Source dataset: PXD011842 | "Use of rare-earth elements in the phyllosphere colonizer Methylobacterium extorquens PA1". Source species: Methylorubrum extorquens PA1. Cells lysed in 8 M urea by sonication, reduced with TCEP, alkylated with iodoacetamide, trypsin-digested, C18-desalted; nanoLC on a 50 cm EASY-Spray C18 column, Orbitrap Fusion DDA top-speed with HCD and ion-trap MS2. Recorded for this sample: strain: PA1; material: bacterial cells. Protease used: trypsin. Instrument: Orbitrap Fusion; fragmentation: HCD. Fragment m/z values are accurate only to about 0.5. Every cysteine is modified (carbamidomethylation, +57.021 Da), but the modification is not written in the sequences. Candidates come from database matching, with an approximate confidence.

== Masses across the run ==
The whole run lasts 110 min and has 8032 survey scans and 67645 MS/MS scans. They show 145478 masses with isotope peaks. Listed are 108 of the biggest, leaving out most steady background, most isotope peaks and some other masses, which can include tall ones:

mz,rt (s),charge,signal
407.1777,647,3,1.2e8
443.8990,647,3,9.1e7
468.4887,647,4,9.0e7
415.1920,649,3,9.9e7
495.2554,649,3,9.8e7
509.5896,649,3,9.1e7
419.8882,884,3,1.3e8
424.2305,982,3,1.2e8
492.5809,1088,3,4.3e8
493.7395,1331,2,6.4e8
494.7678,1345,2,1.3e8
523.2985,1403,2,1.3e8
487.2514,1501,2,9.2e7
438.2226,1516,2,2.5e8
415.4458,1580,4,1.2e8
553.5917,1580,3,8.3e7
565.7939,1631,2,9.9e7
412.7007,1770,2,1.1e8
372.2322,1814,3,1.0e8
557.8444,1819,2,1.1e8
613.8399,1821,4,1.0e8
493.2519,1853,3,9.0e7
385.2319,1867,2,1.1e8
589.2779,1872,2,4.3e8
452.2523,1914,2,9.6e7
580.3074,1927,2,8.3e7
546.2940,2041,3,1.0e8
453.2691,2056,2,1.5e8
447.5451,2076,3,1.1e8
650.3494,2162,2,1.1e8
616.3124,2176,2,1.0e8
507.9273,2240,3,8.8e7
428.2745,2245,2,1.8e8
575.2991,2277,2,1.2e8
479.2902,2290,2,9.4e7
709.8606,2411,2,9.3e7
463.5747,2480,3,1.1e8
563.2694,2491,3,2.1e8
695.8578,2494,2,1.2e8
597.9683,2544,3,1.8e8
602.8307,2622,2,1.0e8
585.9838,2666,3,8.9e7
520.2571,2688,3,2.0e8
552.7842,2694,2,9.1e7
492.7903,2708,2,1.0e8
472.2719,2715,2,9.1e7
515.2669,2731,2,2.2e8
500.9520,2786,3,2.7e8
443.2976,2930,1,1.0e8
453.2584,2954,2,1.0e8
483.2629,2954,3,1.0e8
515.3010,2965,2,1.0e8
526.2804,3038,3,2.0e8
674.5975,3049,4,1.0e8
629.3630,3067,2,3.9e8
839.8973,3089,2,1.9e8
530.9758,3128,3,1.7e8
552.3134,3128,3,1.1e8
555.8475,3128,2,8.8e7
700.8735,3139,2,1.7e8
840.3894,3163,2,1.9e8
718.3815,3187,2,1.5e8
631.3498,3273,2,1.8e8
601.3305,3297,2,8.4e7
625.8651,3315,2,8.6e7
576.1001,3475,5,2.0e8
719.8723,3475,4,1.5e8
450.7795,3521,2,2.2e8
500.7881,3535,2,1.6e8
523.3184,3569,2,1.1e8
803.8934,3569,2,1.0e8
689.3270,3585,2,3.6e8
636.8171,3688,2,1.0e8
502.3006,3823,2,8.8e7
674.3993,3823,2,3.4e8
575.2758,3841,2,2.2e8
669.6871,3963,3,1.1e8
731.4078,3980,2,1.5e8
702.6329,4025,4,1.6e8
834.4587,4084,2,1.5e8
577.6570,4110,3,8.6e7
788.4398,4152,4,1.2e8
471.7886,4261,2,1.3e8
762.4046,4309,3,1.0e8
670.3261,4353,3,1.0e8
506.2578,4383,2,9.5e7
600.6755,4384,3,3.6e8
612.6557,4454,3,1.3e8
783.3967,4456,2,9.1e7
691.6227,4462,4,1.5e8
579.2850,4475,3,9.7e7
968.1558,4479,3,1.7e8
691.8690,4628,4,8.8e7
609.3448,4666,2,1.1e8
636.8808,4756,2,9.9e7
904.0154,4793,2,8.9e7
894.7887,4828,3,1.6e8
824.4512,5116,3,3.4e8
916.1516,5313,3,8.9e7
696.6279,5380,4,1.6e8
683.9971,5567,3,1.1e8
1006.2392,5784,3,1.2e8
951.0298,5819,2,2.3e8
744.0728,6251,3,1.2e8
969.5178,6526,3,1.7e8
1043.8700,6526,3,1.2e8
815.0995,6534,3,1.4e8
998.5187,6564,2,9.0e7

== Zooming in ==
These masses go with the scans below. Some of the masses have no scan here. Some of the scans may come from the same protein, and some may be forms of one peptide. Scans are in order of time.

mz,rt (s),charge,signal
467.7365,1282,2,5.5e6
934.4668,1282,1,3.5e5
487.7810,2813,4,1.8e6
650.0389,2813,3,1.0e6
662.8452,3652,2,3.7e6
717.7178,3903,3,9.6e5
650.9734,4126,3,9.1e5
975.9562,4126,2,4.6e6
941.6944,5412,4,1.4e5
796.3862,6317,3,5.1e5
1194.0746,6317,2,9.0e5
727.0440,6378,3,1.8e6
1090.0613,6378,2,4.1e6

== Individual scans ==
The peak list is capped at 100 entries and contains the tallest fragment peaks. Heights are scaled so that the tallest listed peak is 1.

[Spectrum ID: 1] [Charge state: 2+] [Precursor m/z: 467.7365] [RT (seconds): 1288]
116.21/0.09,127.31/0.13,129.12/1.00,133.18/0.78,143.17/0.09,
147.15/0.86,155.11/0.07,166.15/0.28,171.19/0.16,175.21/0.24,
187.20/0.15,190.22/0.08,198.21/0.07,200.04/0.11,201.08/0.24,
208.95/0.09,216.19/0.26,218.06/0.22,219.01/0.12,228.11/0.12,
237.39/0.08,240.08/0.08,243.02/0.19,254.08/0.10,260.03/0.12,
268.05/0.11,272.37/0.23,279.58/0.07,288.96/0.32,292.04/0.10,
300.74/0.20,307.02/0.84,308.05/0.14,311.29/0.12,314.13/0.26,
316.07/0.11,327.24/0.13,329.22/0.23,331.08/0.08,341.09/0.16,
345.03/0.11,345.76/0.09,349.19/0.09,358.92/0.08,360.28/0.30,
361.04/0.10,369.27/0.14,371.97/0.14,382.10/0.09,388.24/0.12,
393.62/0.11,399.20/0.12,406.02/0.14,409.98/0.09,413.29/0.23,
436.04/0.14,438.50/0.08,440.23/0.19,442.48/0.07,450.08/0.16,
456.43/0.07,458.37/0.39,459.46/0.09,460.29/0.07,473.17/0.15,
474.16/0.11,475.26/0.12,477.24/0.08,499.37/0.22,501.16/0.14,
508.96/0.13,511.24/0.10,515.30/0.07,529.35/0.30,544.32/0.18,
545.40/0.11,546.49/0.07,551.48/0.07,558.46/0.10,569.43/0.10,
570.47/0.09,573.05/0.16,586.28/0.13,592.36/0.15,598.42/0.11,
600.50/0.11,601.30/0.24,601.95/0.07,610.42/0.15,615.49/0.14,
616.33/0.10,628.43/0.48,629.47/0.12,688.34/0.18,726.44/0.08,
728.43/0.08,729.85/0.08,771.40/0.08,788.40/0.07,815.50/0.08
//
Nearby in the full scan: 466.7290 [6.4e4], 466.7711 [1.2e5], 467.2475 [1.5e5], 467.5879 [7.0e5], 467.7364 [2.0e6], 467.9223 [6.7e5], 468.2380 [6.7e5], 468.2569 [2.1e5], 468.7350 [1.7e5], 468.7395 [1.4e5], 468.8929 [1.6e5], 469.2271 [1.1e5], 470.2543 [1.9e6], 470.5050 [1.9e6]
Fragment matches: 147.15 -> y2 +GA, 307.02 -> y3 +C, 477.24 -> y5 +AV, 216.19 -> b2 +SK, 329.22 -> b3 +I, 458.37 -> b4 +E, 529.35 -> b5 +A, 628.43 -> b6 +V, 788.40 -> b7 +C, 129.12 -> y2-H2O, 198.21 -> b2-H2O, 311.29 -> b3-H2O, 610.42 -> b6-H2O, 771.40 -> b7-NH3, 459.46 -> b4 isotope, 629.47 -> b6 isotope
Sequence: SKIEAVCGA
Conf.: 99%

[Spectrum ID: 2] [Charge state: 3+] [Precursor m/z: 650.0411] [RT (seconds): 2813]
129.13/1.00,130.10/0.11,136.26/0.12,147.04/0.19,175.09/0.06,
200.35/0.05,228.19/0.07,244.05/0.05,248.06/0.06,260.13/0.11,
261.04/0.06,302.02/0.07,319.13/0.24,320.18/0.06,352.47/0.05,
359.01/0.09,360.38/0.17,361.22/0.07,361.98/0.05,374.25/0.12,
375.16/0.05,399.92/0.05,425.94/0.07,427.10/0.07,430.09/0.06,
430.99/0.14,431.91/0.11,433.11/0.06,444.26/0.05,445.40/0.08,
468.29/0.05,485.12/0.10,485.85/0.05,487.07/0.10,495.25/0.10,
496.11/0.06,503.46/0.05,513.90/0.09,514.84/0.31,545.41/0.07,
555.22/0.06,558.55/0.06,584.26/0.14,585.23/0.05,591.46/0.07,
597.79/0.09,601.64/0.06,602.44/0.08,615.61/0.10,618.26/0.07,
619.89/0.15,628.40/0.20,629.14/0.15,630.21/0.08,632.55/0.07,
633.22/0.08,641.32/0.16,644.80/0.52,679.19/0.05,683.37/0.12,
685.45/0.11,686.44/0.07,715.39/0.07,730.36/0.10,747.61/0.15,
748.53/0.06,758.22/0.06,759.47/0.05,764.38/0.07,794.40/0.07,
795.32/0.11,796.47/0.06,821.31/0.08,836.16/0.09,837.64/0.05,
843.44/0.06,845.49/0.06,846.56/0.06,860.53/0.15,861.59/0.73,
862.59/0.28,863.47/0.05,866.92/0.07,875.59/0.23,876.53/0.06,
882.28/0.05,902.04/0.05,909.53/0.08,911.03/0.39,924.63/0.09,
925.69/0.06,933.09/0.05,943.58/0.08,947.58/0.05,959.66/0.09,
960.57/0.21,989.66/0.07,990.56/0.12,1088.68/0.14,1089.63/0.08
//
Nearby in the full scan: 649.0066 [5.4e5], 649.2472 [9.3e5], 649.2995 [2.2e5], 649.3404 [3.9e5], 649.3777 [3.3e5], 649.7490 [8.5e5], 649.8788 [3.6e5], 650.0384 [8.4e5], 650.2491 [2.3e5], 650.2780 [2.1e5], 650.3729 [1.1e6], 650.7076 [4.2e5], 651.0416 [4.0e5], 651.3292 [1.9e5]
Fragment matches: 147.04 -> y1 +K, 260.13 -> y2 +L, 503.46 -> y5 +AAT, 764.38 -> y7 +FN, 861.59 -> y8 +P, 989.66 -> y9 +K, 495.25 -> y9 2+, 1088.68 -> y10 +V, 683.37 -> y12 2+ +YI, 846.56 -> y15 2+ +VNN, 584.26 -> b6, 374.25 -> b7 2+ +Y, 860.53 -> b8 +I, 430.99 -> b8 2+, 959.66 -> b9 +V, 730.36 -> b7-NH3, 836.16 -> b16-H2O 2+, 129.13 -> b3 2+ or y1-H2O, 136.26 -> imm(Y), 585.23 -> b6 isotope, 862.59 -> y8 isotope, 1089.63 -> y10 isotope
Sequence: KAGVNNYIVKPFNAATLK
Conf.: 99%

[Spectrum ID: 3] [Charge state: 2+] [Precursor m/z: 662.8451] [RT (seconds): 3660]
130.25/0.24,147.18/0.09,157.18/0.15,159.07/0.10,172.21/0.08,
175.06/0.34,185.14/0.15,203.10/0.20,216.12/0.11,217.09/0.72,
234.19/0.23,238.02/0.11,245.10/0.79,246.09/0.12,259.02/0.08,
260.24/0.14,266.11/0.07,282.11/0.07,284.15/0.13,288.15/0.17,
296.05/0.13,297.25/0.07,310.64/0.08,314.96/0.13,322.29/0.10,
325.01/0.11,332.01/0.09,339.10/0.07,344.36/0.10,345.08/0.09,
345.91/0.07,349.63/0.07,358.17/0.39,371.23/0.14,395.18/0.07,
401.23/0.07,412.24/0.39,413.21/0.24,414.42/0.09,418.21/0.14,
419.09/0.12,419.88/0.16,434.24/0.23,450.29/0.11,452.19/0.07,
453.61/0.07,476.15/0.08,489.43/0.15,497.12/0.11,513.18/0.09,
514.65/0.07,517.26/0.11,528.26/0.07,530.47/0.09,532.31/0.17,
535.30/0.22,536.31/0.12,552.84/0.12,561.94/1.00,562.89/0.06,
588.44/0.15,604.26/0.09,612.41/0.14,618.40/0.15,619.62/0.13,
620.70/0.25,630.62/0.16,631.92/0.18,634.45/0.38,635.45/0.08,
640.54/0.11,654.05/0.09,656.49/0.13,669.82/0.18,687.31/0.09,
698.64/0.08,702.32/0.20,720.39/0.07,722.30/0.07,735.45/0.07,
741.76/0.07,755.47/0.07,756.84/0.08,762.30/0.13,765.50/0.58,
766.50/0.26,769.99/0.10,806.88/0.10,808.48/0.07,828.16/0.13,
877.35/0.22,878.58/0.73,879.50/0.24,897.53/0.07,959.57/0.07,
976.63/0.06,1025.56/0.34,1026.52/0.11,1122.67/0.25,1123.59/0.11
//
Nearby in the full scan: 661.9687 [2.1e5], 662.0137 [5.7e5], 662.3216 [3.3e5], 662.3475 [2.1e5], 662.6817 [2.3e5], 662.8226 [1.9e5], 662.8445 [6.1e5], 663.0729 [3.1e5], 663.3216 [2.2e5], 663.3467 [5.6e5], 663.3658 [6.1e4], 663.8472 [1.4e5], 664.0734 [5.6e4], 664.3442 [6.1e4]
Fragment matches: 147.18 -> y1 +K, 234.19 -> y2 +S, 434.24 -> y4 +AE, 535.30 -> y5 +T, 634.45 -> y6 +V, 765.50 -> y7 +M, 878.58 -> y8 +I, 1025.56 -> y9 +F, 1122.67 -> y10 +P, 561.94 -> y10 2+, 612.41 -> y11 2+ +T, 203.10 -> b2 +TT, 517.26 -> y5-H2O, 185.14 -> b2-H2O, 282.11 -> b3-H2O, 175.06 -> a2, 532.31 -> a5, 654.05 -> prec-H2O 2+, 635.45 -> y6 isotope, 766.50 -> y7 isotope, 879.50 -> y8 isotope, 1026.52 -> y9 isotope, 1123.59 -> y10 isotope
Sequence: TTPFIMVTAESK
Conf.: 99%

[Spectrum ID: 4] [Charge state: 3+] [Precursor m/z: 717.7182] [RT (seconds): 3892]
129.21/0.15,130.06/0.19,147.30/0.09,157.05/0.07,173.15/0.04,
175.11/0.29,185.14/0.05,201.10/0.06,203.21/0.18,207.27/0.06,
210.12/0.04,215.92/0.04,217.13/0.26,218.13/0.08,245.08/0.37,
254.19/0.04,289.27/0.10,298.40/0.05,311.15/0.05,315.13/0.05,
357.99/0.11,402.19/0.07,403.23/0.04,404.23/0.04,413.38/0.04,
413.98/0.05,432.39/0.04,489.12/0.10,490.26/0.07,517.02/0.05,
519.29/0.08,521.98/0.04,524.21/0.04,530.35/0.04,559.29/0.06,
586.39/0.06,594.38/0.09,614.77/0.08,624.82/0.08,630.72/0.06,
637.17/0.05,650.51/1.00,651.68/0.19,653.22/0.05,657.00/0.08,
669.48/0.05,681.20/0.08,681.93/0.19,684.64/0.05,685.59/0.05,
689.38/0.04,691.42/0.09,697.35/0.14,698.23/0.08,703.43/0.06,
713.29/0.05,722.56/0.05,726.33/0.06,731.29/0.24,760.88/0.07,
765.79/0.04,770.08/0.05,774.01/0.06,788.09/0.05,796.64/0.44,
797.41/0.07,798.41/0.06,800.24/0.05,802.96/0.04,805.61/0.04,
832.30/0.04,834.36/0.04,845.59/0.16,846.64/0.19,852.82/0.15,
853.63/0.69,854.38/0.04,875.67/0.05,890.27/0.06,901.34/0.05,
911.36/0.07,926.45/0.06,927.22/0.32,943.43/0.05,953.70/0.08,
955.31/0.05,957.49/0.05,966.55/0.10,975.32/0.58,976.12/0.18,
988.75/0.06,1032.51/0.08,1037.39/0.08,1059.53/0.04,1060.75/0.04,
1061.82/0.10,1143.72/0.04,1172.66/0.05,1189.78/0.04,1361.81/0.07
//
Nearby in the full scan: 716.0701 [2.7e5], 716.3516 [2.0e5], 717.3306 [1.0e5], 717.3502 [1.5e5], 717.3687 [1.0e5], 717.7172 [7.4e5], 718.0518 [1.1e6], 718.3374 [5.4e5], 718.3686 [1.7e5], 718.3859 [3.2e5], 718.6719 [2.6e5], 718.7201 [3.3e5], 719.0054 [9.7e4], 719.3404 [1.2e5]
Compared with scan 3, the neutral mass is about 826.46 Da heavier. Recurring here: that scan's b2 and y1. Moved by the same mass, divided by the ion's charge: that scan's y2 to 1060.75 (y10 here), y5 to 1361.81 (y13 here), y10 2+ to 975.32 (y18 2+ here).
Fragment matches: 147.30 -> y1 +K, 289.27 -> y3 +AA, 845.59 -> y8, 1060.75 -> y10 +SK, 1189.78 -> y11 +E, 1361.81 -> y13 +TA, 731.29 -> y14 2+ +V, 796.64 -> y15 2+ +M, 852.82 -> y16 2+ +I, 975.32 -> y18 2+ +PF, 650.51 -> y18 3+, 203.21 -> b2 +TT, 691.42 -> b6, 875.67 -> b16 2+, 129.21 -> y1-H2O, 130.06 -> y1-NH3, 185.14 -> b2-H2O, 175.11 -> a2
Sequence: TTPFIMVTAESKTENVIAAK
Conf.: 99%

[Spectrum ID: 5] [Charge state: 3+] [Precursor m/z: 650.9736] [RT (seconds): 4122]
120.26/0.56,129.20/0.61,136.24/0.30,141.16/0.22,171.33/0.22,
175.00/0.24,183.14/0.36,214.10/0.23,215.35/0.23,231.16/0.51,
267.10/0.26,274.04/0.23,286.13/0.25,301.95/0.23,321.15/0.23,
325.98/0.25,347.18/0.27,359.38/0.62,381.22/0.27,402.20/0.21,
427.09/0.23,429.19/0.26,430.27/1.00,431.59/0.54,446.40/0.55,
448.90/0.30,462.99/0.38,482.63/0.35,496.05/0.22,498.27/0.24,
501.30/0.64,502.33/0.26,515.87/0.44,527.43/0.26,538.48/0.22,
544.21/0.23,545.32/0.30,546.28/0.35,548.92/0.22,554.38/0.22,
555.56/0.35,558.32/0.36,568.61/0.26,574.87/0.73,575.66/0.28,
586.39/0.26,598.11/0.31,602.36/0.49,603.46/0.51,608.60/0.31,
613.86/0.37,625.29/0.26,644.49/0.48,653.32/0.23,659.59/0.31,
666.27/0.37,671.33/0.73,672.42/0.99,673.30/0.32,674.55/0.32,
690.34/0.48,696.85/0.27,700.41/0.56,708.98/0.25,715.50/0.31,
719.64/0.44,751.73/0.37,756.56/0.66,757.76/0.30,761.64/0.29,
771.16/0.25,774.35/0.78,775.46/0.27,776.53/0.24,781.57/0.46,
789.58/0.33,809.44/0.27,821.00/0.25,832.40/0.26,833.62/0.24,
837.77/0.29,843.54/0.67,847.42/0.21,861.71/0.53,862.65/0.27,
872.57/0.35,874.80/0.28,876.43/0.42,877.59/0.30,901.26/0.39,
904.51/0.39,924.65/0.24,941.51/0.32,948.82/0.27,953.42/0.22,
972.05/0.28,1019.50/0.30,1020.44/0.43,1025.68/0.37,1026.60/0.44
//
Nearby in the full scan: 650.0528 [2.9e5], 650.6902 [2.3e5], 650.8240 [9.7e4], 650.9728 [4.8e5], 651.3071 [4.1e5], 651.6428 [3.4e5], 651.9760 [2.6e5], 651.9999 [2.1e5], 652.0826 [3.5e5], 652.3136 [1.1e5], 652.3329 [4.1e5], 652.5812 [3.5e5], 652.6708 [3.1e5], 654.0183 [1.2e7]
Fragment matches: 175.00 -> y1 +R, 359.38 -> y3 +LA, 430.27 -> y4 +A, 501.30 -> y5 +A, 602.36 -> y6 +T, 659.59 -> y7 +G, 774.35 -> y8 +D, 431.59 -> y9 2+ +S, 690.34 -> b6, 904.51 -> b8 +VD, 1019.50 -> b9 +D, 761.64 -> b15 2+, 429.19 -> b4-NH3, 214.10 -> a2, 120.26 -> imm(F), 502.33 -> y5 isotope, 775.46 -> y8 isotope
Sequence: QLGFEDVDDASDGTAALAR
Conf.: 99%

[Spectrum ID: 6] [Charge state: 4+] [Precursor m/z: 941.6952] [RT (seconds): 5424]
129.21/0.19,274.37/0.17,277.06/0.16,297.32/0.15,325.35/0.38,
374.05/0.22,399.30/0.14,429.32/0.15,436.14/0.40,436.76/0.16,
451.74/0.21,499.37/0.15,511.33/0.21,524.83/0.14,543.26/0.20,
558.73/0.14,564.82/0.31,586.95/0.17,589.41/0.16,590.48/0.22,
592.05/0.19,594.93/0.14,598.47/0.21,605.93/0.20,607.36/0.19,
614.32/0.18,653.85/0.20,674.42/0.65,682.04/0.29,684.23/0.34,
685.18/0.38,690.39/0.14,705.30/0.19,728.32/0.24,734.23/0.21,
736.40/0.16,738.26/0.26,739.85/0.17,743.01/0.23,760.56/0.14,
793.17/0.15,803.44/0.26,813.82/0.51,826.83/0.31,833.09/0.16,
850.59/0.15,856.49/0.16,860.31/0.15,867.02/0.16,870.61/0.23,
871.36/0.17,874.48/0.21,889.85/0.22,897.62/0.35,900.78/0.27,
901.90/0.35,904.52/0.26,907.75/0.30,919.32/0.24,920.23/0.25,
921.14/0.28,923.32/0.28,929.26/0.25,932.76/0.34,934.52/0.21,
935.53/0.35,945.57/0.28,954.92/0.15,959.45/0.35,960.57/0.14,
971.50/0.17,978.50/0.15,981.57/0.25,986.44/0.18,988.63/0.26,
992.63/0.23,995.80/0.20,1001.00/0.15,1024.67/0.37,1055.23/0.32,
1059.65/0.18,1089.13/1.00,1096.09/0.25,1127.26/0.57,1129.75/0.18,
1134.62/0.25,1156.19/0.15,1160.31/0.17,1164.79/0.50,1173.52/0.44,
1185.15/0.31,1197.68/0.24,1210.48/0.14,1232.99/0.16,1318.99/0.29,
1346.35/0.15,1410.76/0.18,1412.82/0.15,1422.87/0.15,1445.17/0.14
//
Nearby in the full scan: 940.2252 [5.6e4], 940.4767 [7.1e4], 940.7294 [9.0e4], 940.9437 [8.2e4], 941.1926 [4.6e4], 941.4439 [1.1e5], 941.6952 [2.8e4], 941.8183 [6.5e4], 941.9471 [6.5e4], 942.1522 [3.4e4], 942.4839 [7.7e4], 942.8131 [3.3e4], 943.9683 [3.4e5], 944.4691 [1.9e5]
Fragment matches: none
Sequence: no reliable match

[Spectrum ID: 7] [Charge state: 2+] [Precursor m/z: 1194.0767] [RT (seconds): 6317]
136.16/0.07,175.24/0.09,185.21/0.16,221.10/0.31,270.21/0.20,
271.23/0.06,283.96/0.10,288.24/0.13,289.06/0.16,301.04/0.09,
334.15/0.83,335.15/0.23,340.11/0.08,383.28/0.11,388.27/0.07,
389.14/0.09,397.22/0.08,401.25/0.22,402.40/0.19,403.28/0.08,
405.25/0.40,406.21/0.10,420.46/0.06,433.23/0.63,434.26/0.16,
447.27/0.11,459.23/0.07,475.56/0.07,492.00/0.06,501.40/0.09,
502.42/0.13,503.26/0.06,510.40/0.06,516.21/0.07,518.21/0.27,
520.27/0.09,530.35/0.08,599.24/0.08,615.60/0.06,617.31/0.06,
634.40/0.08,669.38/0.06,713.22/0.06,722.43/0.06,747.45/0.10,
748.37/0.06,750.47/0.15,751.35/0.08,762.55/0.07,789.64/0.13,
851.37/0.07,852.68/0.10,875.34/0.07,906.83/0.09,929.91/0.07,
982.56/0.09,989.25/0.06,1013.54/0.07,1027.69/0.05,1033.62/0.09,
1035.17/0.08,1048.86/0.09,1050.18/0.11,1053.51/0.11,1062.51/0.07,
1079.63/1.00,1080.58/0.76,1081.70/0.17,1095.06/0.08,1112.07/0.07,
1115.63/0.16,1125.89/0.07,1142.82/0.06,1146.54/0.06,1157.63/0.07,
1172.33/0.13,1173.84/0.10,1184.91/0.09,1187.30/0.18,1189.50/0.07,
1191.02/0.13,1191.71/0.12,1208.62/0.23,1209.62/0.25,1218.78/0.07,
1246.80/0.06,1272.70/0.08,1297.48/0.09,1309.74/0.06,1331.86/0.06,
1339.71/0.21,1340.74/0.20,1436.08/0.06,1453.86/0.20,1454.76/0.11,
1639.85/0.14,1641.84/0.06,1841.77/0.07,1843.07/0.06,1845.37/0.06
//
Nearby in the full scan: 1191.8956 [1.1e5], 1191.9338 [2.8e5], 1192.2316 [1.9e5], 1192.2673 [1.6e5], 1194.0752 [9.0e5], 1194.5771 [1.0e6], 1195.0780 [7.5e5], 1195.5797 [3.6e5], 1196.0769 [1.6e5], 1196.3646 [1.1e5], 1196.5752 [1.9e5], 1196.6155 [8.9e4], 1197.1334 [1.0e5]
Fragment matches: 175.24 -> y1 +R, 288.24 -> y2 +L, 401.25 -> y3 +L, 530.35 -> y4 +E, 750.47 -> y6 +GY, 851.37 -> y7 +T, 982.56 -> y8 +M, 1079.63 -> y9 +P, 1208.62 -> y10 +E, 1339.71 -> y11 +M, 1453.86 -> y12 +N, 1639.85 -> y13 +W, 1841.77 -> y15 +SD, 1027.69 -> y17 2+ +VI, 221.10 -> b2 +YG, 334.15 -> b3 +L, 433.23 -> b4 +V, 270.21 -> y2-H2O, 383.28 -> y3-H2O, 1062.51 -> y9-NH3, 405.25 -> a4, 1184.91 -> prec-H2O 2+, 434.26 -> b4 isotope, 751.35 -> y6 isotope, 1080.58 -> y9 isotope, 1340.74 -> y11 isotope, 1454.76 -> y12 isotope
Sequence: YGLVISDWNMEPMTGYELLR
Conf.: 99%

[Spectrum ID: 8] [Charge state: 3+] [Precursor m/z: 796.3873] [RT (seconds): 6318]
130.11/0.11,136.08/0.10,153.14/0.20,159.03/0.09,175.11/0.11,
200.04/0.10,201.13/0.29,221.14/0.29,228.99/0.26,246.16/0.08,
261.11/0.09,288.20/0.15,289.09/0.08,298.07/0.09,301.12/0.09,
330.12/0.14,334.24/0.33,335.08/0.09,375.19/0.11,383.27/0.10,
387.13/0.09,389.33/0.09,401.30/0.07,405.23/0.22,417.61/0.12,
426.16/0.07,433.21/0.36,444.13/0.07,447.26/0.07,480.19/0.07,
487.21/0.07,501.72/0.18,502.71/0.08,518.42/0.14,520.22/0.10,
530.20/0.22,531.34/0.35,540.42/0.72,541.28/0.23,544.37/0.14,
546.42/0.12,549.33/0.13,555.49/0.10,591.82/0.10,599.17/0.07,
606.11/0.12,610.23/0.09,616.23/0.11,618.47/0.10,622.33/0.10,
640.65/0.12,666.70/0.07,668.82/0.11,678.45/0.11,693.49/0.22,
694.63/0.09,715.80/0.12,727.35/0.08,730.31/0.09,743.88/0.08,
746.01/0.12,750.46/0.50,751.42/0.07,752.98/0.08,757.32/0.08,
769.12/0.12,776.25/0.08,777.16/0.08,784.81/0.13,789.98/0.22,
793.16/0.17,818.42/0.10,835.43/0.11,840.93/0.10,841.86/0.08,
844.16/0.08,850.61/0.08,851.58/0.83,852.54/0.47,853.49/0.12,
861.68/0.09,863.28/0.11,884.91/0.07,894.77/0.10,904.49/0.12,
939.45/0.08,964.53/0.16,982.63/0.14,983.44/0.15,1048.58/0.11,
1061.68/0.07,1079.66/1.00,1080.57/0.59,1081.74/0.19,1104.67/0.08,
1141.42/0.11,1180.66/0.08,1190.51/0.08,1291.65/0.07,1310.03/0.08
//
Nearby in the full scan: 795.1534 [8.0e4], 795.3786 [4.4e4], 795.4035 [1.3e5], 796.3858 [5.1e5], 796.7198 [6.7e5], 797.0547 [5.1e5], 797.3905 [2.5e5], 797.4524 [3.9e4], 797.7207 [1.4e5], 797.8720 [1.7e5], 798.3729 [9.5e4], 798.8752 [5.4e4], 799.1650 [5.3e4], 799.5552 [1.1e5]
The same neutral mass as scan 7, at another charge and at about the same time. Shared peaks include scan 7's y1, y2, y3, y4, y6, y7, y8 and y9.
Fragment matches: 175.11 -> y1 +R, 288.20 -> y2 +L, 401.30 -> y3 +L, 530.20 -> y4 +E, 693.49 -> y5 +Y, 750.46 -> y6 +G, 851.58 -> y7 +T, 426.16 -> y7 2+, 982.63 -> y8 +M, 1079.66 -> y9 +P, 540.42 -> y9 2+, 727.35 -> y12 2+ +NME, 221.14 -> b2 +YG, 334.24 -> b3 +L, 433.21 -> b4 +V, 546.42 -> b5 +I, 1048.58 -> b9, 769.12 -> b13 2+, 383.27 -> y3-H2O, 964.53 -> y8-H2O, 1061.68 -> y9-H2O, 1291.65 -> b11-NH3, 136.08 -> imm(Y), 159.03 -> imm(W), 694.63 -> y5 isotope, 751.42 -> y6 isotope, 852.54 -> y7 isotope, 1080.57 -> y9 isotope
Sequence: YGLVISDWNMEPMTGYELLR
Conf.: 99%

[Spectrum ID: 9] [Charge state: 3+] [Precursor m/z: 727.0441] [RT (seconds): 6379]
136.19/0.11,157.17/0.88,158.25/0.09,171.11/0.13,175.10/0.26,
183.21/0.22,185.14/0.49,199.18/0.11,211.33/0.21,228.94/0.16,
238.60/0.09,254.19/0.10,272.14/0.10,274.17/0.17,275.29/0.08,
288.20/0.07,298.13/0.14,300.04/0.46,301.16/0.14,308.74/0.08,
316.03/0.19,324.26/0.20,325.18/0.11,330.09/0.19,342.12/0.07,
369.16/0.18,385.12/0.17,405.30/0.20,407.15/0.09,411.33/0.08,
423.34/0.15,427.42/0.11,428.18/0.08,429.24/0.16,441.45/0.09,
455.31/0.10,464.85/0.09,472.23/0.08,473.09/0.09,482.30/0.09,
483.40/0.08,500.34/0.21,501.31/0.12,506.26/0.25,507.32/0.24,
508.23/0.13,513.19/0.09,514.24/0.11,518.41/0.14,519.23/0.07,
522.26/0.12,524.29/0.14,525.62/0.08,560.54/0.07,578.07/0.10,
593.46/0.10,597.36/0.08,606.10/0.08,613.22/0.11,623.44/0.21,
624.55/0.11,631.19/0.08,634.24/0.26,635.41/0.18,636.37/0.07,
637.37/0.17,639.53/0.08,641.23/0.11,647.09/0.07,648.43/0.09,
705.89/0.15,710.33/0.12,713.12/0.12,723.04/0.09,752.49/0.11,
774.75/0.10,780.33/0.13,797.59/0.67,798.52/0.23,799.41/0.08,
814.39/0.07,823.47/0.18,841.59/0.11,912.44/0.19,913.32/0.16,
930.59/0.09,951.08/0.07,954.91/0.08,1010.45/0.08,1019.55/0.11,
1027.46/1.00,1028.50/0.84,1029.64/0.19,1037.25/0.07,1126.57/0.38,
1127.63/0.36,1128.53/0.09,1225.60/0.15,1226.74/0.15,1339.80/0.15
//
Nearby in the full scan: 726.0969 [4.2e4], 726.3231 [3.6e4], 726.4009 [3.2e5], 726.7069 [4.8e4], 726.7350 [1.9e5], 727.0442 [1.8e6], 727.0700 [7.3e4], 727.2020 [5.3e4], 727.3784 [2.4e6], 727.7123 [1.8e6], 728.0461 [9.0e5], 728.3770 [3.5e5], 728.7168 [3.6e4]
Fragment matches: 175.10 -> y1 +R, 274.17 -> y2 +V, 405.30 -> y3 +M, 506.26 -> y4 +T, 797.59 -> y6 +YQ, 912.44 -> y7 +D, 1027.46 -> y8 +D, 514.24 -> y8 2+, 1126.57 -> y9 +V, 1225.60 -> y10 +V, 185.14 -> b2 +AL, 300.04 -> b3 +D, 500.34 -> b5 +LS, 841.59 -> b8 +MPI, 1010.45 -> y8-NH3, 482.30 -> b5-H2O, 710.33 -> b7-H2O, 823.47 -> b8-H2O, 518.41 -> b10-H2O 2+, 157.17 -> a2, 272.14 -> a3, 472.23 -> a5, 613.22 -> y10 2+ or b6-H2O, 634.24 -> y5 or b12 2+, 136.19 -> imm(Y), 798.52 -> y6 isotope, 1226.74 -> y10 isotope
Sequence: ALDLSMPILVVDDYQTMVR
Conf.: 99%

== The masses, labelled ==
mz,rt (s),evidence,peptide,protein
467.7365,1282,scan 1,SKIEAVCGA,Response regulator (A0A1S1P7M1)
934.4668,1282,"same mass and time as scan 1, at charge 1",SKIEAVCGA,Response regulator (A0A1S1P7M1)
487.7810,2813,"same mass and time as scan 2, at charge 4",KAGVNNYIVKPFNAATLK,Response regulator (A0A1S1P7M1)
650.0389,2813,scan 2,KAGVNNYIVKPFNAATLK,Response regulator (A0A1S1P7M1)
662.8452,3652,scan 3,TTPFIMVTAESK,Response regulator (A0A1S1P7M1)
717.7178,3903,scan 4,TTPFIMVTAESKTENVIAAK,Response regulator (A0A1S1P7M1)
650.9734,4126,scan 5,QLGFEDVDDASDGTAALAR,Response regulator (A0A1S1P7M1)
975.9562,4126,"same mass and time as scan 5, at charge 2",QLGFEDVDDASDGTAALAR,Response regulator (A0A1S1P7M1)
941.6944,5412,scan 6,unassigned,-
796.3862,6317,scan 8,YGLVISDWNMEPMTGYELLR,Response regulator (A0A1S1P7M1)
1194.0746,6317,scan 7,YGLVISDWNMEPMTGYELLR,Response regulator (A0A1S1P7M1)
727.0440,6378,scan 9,ALDLSMPILVVDDYQTMVR,Response regulator (A0A1S1P7M1)
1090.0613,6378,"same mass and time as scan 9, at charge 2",ALDLSMPILVVDDYQTMVR,Response regulator (A0A1S1P7M1)

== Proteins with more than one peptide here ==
- Scans 1, 2, 3, 4, 5, 7, 8 and 9: 7 peptides of Response regulator (BK022_06525, A0A1S1P7M1, Methylorubrum extorquens). These scans cover residues 2-20, 28-46, 52-71 and 81-127 of its 127 residues.